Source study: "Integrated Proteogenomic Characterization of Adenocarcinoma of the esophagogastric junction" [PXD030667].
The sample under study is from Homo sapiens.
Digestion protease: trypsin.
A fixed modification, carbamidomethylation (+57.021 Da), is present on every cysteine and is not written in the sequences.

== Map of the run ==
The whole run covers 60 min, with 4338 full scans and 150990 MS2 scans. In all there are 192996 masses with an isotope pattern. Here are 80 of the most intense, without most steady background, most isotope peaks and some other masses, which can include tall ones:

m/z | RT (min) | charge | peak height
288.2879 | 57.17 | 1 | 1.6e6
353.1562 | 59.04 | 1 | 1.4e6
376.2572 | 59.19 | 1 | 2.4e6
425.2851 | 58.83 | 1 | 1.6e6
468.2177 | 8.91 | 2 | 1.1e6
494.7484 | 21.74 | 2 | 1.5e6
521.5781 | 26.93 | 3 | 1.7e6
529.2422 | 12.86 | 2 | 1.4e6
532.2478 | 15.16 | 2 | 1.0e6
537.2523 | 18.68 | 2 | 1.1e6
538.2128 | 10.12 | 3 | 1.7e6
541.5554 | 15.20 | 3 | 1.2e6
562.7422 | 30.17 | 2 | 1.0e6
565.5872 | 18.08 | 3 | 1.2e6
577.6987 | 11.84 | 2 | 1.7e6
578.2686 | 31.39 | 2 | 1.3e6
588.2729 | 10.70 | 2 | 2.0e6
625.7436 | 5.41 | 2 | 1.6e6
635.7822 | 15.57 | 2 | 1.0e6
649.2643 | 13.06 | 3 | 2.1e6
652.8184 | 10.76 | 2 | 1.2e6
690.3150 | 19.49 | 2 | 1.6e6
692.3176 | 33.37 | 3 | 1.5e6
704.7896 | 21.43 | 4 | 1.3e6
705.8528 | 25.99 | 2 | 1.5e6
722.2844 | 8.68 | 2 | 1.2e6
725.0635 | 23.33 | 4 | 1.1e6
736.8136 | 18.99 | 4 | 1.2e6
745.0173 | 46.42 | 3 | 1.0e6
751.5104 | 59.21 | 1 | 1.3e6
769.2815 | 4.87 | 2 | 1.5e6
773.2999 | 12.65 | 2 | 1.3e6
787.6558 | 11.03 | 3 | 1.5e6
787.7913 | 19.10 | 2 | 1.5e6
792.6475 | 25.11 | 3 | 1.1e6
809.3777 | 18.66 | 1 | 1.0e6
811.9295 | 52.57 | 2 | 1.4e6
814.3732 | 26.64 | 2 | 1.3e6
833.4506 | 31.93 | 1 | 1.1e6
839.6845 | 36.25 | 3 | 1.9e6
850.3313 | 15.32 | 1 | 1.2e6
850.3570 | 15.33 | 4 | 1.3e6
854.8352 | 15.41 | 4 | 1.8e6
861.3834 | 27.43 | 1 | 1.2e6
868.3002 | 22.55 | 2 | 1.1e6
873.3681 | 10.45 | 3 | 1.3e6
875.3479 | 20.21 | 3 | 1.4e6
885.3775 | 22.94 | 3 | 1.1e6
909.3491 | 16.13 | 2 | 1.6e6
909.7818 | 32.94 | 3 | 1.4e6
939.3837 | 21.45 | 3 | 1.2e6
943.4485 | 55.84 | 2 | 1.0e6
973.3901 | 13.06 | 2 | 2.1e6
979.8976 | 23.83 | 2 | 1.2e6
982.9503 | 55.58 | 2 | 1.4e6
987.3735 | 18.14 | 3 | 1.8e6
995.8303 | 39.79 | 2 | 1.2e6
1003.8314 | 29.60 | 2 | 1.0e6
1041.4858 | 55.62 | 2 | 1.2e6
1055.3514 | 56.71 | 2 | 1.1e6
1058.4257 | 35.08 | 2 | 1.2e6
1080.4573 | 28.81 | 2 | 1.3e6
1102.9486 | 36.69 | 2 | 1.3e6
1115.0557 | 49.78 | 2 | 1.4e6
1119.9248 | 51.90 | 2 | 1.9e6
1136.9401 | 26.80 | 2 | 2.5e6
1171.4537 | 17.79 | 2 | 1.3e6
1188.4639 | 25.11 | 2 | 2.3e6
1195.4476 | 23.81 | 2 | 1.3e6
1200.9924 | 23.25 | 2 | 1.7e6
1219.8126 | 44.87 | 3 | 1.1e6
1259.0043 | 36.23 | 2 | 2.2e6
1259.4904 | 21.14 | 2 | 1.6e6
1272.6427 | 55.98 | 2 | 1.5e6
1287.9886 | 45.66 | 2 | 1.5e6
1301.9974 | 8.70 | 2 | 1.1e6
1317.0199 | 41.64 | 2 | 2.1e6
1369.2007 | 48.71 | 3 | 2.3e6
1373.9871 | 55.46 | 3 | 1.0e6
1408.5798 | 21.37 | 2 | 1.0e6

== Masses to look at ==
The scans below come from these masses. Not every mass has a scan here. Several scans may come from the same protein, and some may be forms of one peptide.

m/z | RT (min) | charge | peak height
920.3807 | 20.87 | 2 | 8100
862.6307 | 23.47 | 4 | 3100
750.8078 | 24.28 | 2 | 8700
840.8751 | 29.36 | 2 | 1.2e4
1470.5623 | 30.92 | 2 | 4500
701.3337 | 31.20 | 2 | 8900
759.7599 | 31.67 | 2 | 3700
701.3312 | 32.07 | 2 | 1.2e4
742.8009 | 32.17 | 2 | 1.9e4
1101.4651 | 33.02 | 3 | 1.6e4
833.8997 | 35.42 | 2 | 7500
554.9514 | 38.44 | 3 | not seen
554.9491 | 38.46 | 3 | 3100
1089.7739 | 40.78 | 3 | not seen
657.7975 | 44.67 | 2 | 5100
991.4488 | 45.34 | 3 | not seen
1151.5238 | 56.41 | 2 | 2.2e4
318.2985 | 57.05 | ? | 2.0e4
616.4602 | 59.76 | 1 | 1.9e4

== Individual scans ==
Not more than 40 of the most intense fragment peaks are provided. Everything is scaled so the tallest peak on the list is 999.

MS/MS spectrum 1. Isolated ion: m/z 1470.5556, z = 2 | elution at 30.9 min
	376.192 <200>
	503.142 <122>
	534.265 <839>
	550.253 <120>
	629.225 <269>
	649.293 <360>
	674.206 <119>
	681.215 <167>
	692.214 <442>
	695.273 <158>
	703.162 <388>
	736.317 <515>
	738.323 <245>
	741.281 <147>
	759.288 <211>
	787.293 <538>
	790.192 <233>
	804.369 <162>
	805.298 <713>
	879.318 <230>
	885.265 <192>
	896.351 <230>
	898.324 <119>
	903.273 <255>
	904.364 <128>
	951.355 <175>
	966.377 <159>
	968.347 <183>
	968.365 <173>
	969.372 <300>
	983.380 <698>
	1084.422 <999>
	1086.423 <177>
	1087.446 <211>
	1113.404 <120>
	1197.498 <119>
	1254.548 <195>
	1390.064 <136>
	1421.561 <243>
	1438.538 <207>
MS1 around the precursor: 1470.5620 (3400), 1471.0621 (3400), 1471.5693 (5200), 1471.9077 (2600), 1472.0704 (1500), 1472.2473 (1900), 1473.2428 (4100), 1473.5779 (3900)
Fragment matches: y3 at 376.192, y5 at 534.265, y6 at 649.293, y7 at 736.317, y8 at 896.351, y9 at 983.380, y10 at 1084.422, y11 at 1197.498, y12 at 1254.548, b6 at 703.162, b7 at 790.192, b8 at 903.273, y8-NH3 at 879.318, b7-H3PO4 at 692.214, b8-H3PO4 at 805.298, b8-H2O at 885.265, b9-H3PO4 at 968.365, prec-H3PO4++ at 1421.561
Shortlist:
1. ASDS(+79.97)M(+15.99)DSLYSGQSSSSGITSCSDGTSNR (tentative)
2. AS(+79.97)DSM(+15.99)DSLYSGQSSSSGITSCSDGTSNR (doubtful)
3. ASDSM(+15.99)DS(+79.97)LYSGQSSSSGITSCSDGTSNR (doubtful)

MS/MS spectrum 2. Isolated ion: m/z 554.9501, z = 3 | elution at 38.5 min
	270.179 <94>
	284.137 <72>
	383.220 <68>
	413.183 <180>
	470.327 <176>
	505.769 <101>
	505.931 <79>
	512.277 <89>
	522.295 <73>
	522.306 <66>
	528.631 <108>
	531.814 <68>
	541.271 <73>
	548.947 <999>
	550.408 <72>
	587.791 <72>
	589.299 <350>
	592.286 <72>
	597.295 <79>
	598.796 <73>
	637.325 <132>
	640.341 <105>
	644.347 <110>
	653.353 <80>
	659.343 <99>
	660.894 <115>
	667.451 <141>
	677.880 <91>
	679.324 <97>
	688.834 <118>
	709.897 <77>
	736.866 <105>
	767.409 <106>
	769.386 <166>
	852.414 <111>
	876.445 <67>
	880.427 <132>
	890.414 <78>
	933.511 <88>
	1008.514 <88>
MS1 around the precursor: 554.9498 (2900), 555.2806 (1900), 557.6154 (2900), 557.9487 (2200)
Fragment matches: y4 at 470.327, y5 at 637.325, y6++ at 383.220, y9++ at 589.299, y10++ at 653.353, y11++ at 709.897, y12++ at 767.409, b6 at 769.386, y5-H3PO4++ at 270.179, y6-H3PO4 at 667.451, y7-H2O at 876.445, y10-H2O++ at 644.347, y11-H3PO4++ at 660.894, b7-H2O at 880.427, b8-H2O at 1008.514, prec-H3PO4+++ at 522.295, prec-H2O+++ at 548.947, int. PW at 284.137, int. PWE at 413.183
Shortlist:
1. EDLKPWEKS(+79.97)PILK (confident)

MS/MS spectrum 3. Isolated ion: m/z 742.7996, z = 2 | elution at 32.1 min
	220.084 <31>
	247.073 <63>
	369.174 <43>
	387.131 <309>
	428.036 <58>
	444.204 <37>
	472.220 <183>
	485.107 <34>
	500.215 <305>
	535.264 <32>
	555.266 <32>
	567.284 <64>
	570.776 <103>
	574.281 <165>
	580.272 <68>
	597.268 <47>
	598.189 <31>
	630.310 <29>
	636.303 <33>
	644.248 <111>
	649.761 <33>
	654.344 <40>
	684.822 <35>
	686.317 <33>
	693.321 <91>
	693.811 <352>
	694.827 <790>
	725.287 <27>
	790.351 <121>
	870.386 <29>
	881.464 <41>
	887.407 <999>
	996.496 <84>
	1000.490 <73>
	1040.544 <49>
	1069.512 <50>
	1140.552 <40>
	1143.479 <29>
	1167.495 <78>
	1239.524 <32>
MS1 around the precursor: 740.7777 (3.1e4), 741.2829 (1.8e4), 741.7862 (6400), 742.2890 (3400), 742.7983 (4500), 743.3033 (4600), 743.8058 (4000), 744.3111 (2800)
Fragment matches: y5 at 574.281, y7 at 790.351, y8 at 887.407, y8++ at 444.204, y9 at 1000.490, y10 at 1167.495, b2 at 247.073, b4 at 485.107, b5 at 598.189, y8-NH3 at 870.386, y10-H3PO4 at 1069.512, y10-H3PO4++ at 535.264, y11-H3PO4 at 1140.552, y11-H3PO4++ at 570.776, y12-H3PO4++ at 636.303, b4-H3PO4 at 387.131, b5-H3PO4 at 500.215, b6-H3PO4 at 597.268, prec-H3PO4++ at 693.811, int. PSESNE at 644.248
Shortlist:
1. DMAS(+79.97)LPSESNEPK (confident)

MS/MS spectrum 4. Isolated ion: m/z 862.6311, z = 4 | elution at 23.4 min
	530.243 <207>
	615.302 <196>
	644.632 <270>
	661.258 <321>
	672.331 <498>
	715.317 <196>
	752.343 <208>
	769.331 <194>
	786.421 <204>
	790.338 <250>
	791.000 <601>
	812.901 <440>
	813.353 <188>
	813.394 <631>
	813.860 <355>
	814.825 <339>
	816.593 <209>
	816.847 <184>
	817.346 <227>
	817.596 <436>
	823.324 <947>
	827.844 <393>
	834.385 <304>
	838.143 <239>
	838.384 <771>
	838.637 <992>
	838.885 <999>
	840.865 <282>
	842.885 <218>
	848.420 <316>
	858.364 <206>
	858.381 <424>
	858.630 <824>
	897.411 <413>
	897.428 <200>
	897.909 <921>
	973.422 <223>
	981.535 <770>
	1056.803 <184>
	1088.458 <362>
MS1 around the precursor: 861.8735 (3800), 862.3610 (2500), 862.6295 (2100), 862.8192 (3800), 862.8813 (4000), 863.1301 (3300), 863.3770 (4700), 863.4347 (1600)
Fragment matches: y5 at 615.302, y6 at 672.331, y9 at 981.535, y15++ at 897.411, y25+++ at 973.422, y28+++ at 1088.458, y28++++ at 816.593, b5 at 530.243, b15++ at 827.844, y15-H3PO4++ at 848.420, prec-H3PO4++++ at 838.143, prec-NH3++++ at 858.381, y28++++ isotope at 816.847, prec-NH3++++ isotope at 858.630
Shortlist:
1. ALSEEKDEEDGENAHPYRNS(+79.97)DPVIGTHTEK (tentative)
2. ALSEEKDEEDGENAHPY(+79.97)RNSDPVIGTHTEK (doubtful)

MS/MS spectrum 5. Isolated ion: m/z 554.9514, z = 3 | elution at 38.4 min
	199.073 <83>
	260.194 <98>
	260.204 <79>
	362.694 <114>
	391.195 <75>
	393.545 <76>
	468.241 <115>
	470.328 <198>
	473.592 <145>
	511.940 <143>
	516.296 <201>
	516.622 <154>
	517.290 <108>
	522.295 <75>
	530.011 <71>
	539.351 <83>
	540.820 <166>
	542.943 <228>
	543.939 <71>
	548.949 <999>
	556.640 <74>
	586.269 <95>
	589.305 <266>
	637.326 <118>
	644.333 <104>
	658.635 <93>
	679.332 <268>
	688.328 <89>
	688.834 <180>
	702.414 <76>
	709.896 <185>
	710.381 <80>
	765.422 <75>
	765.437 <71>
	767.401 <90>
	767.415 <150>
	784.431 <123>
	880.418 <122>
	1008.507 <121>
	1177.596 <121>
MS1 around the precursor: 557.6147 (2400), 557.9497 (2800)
The same precursor as scan 2 and at about the same time. The peaks in common include that scan's y4, y5, y9++, y11++ and y12++.
Fragment matches: y2 at 260.194, y4 at 470.328, y5 at 637.326, y6 at 765.422, y9 at 1177.596, y9++ at 589.305, y11++ at 709.896, y11+++ at 473.592, y12++ at 767.401, y12+++ at 511.940, y5-H3PO4 at 539.351, y10-H2O++ at 644.333, b4-H2O at 468.241, b7-H2O at 880.418, b8-H2O at 1008.507, prec-H3PO4+++ at 522.295, prec-H2O+++ at 548.949
Shortlist:
1. EDLKPWEKS(+79.97)PILK (confident)

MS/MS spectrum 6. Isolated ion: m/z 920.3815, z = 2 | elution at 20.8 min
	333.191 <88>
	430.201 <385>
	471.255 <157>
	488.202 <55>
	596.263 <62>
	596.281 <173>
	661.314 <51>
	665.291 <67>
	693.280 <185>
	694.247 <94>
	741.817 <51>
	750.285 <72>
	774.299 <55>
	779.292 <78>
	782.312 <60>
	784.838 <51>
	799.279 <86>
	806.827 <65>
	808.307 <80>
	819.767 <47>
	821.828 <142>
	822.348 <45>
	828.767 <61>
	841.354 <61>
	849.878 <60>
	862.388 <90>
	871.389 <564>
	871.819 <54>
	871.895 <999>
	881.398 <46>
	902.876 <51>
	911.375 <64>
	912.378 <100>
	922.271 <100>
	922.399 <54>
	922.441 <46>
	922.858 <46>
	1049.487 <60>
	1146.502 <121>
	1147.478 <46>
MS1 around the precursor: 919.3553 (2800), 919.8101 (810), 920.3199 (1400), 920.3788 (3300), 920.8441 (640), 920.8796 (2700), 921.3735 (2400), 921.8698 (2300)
Fragment matches: y6 at 693.280, y7 at 808.307, y10 at 1146.502, y14++ at 841.354, b4 at 430.201, b6 at 694.247, b10 at 1147.478, b6-H3PO4 at 596.281, b10-H3PO4 at 1049.487, prec-H3PO4++ at 871.389, prec-H2O++ at 911.375, prec-H3PO4++ isotope at 871.895
Shortlist:
1. ASRDPS(+79.97)PIQDGNEDMK (fairly confident)

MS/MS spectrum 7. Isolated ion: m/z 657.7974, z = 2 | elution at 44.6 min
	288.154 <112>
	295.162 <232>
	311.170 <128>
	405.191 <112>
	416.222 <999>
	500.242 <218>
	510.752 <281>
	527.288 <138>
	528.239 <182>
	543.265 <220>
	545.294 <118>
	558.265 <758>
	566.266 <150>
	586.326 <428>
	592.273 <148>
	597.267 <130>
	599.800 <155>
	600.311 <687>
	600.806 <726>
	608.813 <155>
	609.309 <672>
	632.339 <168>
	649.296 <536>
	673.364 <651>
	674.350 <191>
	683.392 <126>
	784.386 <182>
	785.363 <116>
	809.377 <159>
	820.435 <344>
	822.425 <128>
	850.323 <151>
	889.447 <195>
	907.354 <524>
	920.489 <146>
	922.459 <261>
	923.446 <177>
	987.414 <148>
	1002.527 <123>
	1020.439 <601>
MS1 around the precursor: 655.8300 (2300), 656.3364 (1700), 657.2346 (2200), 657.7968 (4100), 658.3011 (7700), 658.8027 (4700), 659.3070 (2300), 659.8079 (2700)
Fragment matches: y2 at 295.162, b7 at 850.323, b8 at 907.354, b9 at 1020.439, y6-H2O at 673.364, b8-H3PO4 at 809.377, b8-H3PO4++ at 405.191, b9-H3PO4 at 922.459, b10-H3PO4++ at 543.265, prec-H3PO4++ at 608.813, prec-NH3++ at 649.296
Shortlist:
1. KQEGT(+79.97)PEGLYL (fairly confident)

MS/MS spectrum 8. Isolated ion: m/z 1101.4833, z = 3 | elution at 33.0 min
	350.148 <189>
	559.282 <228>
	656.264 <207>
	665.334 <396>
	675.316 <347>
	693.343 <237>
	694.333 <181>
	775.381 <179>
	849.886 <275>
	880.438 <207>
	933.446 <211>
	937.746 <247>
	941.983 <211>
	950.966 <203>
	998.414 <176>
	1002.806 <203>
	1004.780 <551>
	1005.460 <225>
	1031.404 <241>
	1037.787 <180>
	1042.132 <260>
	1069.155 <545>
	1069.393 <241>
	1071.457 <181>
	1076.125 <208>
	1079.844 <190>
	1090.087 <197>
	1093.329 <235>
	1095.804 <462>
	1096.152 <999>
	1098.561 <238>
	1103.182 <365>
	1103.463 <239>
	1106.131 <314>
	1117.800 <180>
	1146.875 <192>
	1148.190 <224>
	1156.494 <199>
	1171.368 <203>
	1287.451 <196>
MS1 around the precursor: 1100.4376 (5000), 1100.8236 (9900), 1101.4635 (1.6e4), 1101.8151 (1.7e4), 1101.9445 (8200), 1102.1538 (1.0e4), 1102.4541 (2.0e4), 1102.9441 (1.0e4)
Fragment matches: y6 at 656.264, y11 at 1287.451, b10++ at 559.282, b12++ at 665.334, b19++ at 950.966, b6-H2O at 675.316, b19-H2O++ at 941.983, prec-NH3+++ at 1095.804
Shortlist:
1. KKS(+79.97)PATPQAKPDGVTATAADEEEDEYSGGLC (tentative)
2. KKSPAT(+79.97)PQAKPDGVTATAADEEEDEYSGGLC (doubtful)

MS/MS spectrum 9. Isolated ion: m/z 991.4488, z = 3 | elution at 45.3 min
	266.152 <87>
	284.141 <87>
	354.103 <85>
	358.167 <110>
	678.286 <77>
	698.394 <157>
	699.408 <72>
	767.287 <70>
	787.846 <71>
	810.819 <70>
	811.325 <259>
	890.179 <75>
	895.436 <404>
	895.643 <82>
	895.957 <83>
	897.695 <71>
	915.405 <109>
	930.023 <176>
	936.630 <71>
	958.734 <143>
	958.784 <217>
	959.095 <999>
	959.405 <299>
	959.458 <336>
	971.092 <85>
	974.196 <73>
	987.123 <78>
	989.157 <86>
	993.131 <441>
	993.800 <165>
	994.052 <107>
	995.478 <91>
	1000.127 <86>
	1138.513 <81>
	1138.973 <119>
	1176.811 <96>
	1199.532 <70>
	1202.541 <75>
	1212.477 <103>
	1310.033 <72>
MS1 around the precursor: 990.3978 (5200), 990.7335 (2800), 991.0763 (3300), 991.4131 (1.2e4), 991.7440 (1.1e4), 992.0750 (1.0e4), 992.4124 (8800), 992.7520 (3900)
Fragment matches: y7 at 698.394, y17++ at 895.436, y19++ at 995.478, b5 at 358.167, b8 at 767.287, y23-H3PO4++ at 1202.541, prec-H3PO4+++ at 958.784
Shortlist:
1. ATGAGLS(+79.97)ESEAEPDGDHNITELPQAVAGR (tentative)
2. ATGAGLSES(+79.97)EAEPDGDHNITELPQAVAGR (doubtful)

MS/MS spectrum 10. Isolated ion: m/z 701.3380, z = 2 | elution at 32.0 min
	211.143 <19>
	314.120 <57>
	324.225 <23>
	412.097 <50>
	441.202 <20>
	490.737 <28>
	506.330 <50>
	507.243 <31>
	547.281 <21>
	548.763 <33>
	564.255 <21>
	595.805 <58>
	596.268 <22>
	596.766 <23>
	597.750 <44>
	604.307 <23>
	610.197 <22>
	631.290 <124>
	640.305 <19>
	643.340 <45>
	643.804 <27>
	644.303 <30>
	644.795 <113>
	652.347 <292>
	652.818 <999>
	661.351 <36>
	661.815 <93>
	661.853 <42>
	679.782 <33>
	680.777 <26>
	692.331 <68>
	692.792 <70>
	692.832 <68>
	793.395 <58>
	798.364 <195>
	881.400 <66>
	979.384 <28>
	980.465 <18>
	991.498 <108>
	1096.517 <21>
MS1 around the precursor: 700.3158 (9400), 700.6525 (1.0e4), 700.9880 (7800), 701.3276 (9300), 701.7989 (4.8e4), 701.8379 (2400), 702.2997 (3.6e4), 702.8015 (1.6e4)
Fragment matches: y4 at 564.255, y6 at 798.364, y7 at 979.384, y9++ at 596.268, y10++ at 644.795, b2 at 211.143, b3 at 324.225, b5 at 604.307, y7-H3PO4 at 881.400, y7-H3PO4++ at 441.202, y8-H3PO4 at 980.465, y8-H3PO4++ at 490.737, y9-H3PO4++ at 547.281, y10-H3PO4++ at 595.805, b5-H3PO4 at 506.330, prec-H3PO4++ at 652.347, prec-H2O++ at 692.331, y9++ isotope at 596.766, prec-H2O++ isotope at 692.832
Shortlist:
1. LPLVT(+79.97)PHTQCR (confident)

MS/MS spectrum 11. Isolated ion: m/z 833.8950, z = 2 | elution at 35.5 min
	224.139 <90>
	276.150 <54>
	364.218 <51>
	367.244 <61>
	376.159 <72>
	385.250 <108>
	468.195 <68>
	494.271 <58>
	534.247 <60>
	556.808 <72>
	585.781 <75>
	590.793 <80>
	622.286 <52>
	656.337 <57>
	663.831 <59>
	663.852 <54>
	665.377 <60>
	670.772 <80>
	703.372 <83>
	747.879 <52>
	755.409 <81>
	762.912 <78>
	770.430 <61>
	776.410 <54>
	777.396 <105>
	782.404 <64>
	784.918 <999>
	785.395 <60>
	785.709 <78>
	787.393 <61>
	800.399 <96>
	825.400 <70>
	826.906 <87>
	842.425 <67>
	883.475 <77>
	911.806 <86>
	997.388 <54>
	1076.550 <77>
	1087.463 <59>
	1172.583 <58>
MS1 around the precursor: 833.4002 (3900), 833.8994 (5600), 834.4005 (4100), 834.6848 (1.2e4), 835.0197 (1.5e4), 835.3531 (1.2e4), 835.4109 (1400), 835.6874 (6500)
Fragment matches: y2 at 276.150, b5 at 656.337, b7 at 883.475, y7-H3PO4 at 800.399, y9-H3PO4 at 1076.550, y11-H3PO4++ at 663.852, b10-H3PO4++ at 590.793, prec-H3PO4++ at 784.918
Shortlist:
1. LEHLYLNNNS(+79.97)IEK (fairly confident)

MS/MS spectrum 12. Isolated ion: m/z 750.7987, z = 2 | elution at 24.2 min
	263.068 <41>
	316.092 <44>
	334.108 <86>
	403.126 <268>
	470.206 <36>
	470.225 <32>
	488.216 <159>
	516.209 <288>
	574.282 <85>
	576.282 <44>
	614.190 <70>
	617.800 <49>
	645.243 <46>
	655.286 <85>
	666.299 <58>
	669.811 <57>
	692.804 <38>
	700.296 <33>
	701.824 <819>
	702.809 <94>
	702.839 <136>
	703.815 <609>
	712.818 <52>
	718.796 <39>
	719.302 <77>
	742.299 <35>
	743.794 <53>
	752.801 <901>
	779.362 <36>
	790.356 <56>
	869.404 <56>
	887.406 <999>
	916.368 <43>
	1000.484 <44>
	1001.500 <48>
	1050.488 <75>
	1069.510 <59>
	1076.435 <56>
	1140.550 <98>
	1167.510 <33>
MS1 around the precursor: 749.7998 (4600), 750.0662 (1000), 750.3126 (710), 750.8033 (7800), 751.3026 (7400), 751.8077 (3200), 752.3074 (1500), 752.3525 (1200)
Relative to scan 3, the neutral mass is about 16.00 Da heavier. The peaks in common include that scan's y5, y7, y8, y9 and y10. Shifted by that mass: that scan's b2 to 263.068, b5 to 614.190.
Fragment matches: y5 at 574.282, y7 at 790.356, y8 at 887.406, y9 at 1000.484, y10 at 1167.510, b2 at 263.068, b3 at 334.108, b5 at 614.190, y4-NH3 at 470.225, y8-H2O at 869.404, y10-H3PO4 at 1069.510, y11-H3PO4 at 1140.550, b3-H2O at 316.092, b4-H3PO4 at 403.126, b5-H3PO4 at 516.209, b7-H3PO4 at 700.296, b9-H3PO4 at 916.368, prec-H3PO4++ at 701.824, prec-CH4SO++ at 718.796, prec-NH3++ at 742.299
Shortlist:
1. DM(+15.99)AS(+79.97)LPSESNEPK (confident)

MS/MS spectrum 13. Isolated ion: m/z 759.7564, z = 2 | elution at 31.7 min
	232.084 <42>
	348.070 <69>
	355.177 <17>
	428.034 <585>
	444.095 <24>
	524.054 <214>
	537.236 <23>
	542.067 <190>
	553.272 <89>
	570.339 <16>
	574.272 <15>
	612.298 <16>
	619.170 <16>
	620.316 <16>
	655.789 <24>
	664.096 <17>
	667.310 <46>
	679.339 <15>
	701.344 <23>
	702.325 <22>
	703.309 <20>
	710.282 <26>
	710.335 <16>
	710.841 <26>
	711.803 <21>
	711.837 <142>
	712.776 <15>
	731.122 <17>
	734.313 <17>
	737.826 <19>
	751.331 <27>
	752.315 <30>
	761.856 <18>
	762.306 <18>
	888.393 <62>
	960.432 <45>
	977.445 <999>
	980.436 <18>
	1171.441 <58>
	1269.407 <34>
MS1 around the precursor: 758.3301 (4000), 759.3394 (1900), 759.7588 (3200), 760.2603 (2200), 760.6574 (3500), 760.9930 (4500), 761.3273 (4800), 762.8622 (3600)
Fragment matches: y6 at 667.310
Shortlist:
1. SYNCCS(+79.97)GNFSSR (doubtful)
2. S(+79.97)YNCCSGNFSSR (doubtful)

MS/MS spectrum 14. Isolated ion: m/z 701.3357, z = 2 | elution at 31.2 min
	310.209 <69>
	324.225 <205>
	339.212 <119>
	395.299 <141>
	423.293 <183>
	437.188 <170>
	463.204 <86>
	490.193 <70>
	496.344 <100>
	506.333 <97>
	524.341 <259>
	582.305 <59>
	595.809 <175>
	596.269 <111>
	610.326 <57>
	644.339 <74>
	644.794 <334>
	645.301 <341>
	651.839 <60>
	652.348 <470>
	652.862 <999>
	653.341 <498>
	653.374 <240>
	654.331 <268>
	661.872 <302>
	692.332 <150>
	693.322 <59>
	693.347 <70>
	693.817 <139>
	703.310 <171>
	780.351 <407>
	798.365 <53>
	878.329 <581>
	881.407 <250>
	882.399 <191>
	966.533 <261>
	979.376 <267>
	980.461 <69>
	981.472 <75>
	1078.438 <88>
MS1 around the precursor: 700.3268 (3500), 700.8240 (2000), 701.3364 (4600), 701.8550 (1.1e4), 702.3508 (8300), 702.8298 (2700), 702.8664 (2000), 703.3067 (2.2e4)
Same precursor as scan 10. A modification may sit on another residue here, which would move the fragments between the two sites. The peaks in common include that scan's b3, y7, y9++ and y10++.
Fragment matches: y3 at 463.204, y6 at 878.329, y7 at 979.376, y7++ at 490.193, y8 at 1078.438, y9++ at 596.269, y10++ at 644.794, b3 at 324.225, b4 at 423.293, b5 at 524.341, y6-H3PO4 at 780.351, y7-H3PO4 at 881.407, y8-H3PO4 at 980.461, y10-H3PO4++ at 595.809, b5-H2O at 506.333, a4 at 395.299, a5 at 496.344, prec-H3PO4++ at 652.348, prec-H2O++ at 692.332, int. PLV at 310.209, y10++ isotope at 645.301, y8-H3PO4 isotope at 981.472
Shortlist:
1. LPLVTPHT(+79.97)QCR (confident)

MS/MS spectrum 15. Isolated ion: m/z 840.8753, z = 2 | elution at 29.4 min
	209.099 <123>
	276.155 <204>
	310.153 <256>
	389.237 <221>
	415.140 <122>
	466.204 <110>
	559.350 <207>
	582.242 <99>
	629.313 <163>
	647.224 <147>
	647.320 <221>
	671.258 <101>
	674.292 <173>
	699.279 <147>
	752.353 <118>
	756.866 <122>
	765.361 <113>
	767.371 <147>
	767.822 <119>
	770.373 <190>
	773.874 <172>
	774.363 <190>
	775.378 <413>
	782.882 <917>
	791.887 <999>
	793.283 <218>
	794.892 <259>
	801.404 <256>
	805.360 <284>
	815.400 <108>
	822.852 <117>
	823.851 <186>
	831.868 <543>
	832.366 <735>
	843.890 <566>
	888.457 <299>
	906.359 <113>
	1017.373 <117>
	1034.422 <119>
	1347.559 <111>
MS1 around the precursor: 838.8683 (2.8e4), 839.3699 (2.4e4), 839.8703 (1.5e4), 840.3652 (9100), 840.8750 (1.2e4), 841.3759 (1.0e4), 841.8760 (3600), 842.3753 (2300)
Fragment matches: y2 at 276.155, y3 at 389.237, y5 at 647.320, y6 at 775.378, y7 at 888.457, y13++ at 805.360, b2 at 209.099, b3 at 310.153, b7 at 793.283, b8 at 906.359, b9 at 1034.422, b10++ at 582.242, b13++ at 767.822, y5-H2O at 629.313, b5-H3PO4 at 466.204, b6-H2O at 647.224, prec-H3PO4++ at 791.887, prec-H2O++ at 831.868, prec-NH3++ at 832.366
Shortlist:
1. AHTS(+79.97)STQLQEELEK (tentative)
2. AHTSS(+79.97)TQLQEELEK (doubtful)

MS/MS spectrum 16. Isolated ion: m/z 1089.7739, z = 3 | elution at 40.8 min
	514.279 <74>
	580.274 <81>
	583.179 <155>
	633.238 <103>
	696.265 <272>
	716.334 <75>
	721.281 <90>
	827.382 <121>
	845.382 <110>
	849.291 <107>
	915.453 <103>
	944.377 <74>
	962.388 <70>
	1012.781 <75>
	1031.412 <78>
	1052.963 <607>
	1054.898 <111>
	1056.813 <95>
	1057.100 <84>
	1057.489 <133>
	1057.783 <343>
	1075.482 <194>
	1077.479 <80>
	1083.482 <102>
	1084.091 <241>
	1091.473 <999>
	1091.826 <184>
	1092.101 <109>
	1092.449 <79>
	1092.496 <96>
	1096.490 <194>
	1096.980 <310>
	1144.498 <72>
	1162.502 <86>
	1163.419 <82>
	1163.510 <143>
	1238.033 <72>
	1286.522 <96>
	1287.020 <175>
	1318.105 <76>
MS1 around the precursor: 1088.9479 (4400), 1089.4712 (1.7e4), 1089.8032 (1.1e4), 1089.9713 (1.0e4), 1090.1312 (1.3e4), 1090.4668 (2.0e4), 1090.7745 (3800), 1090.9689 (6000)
Fragment matches: y4 at 514.279, y6 at 716.334, y10++ at 580.274, y23++ at 1286.522, b5 at 583.179, b6 at 696.265, b19++ at 1054.898, prec-H3PO4+++ at 1057.100, prec-NH3+++ at 1084.091, y23++ isotope at 1287.020
Shortlist:
1. DSGCYISS(+79.97)GNSDNGKEDLESENLSDMVHK (doubtful)
2. DSGCYISSGNS(+79.97)DNGKEDLESENLSDMVHK (doubtful)
3. DSGCYIS(+79.97)SGNSDNGKEDLESENLSDMVHK (doubtful)
4. DSGCYISSGNSDNGKEDLES(+79.97)ENLSDMVHK (doubtful)

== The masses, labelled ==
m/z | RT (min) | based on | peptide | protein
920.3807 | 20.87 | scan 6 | ASRDPS(+79.97)PIQDGNEDMK | CAMK4
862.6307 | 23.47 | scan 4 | ALSEEKDEEDGENAHPYRNS(+79.97)DPVIGTHTEK (only a guess) | SAMSN1, if the peptide is right
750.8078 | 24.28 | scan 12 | DM(+15.99)AS(+79.97)LPSESNEPK | SEC23IP
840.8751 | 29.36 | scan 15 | AHTS(+79.97)STQLQEELEK (site uncertain) | SEC23IP
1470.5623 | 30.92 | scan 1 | ASDS(+79.97)M(+15.99)DSLYSGQSSSSGITSCSDGTSNR (site uncertain) | SAMSN1
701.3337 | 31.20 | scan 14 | LPLVTPHT(+79.97)QCR | PSMC1
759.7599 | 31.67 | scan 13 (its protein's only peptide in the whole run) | SYNCCS(+79.97)GNFSSR (only a guess) | KRTAP13-1 (or a close relative), a contaminant, if the peptide is right (rests on one peptide)
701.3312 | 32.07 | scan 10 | LPLVT(+79.97)PHTQCR | PSMC1
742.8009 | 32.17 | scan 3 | DMAS(+79.97)LPSESNEPK | SEC23IP
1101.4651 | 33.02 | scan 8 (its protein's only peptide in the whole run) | KKS(+79.97)PATPQAKPDGVTATAADEEEDEYSGGLC (only a guess) | NAPG, if the peptide is right (rests on one peptide)
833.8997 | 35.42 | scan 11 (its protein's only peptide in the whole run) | LEHLYLNNNS(+79.97)IEK | PRELP (rests on one peptide)
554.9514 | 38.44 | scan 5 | EDLKPWEKS(+79.97)PILK | IBTK
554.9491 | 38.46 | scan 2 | EDLKPWEKS(+79.97)PILK | IBTK
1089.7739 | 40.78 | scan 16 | DSGCYISS(+79.97)GNSDNGKEDLESENLSDMVHK (only a guess) | SAMSN1, if the peptide is right
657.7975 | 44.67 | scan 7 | KQEGT(+79.97)PEGLYL | PSMC1
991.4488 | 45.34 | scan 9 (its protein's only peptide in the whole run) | ATGAGLS(+79.97)ESEAEPDGDHNITELPQAVAGR (only a guess) | PPAN, if the peptide is right (rests on one peptide)
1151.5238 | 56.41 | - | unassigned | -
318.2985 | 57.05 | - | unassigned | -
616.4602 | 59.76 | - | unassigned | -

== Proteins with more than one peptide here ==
- Scans 3, 12 and 15: 2 peptides of SEC23-interacting protein (SEC23IP, Q9Y6Y8). These scans cover residues 734-746 and 891-904 of its 1000 residues.
- Scans 7, 10 and 14: 2 peptides of 26S proteasome regulatory subunit 4 (PSMC1, P62191). These scans cover residues 49-59 and 430-440 of its 440 residues.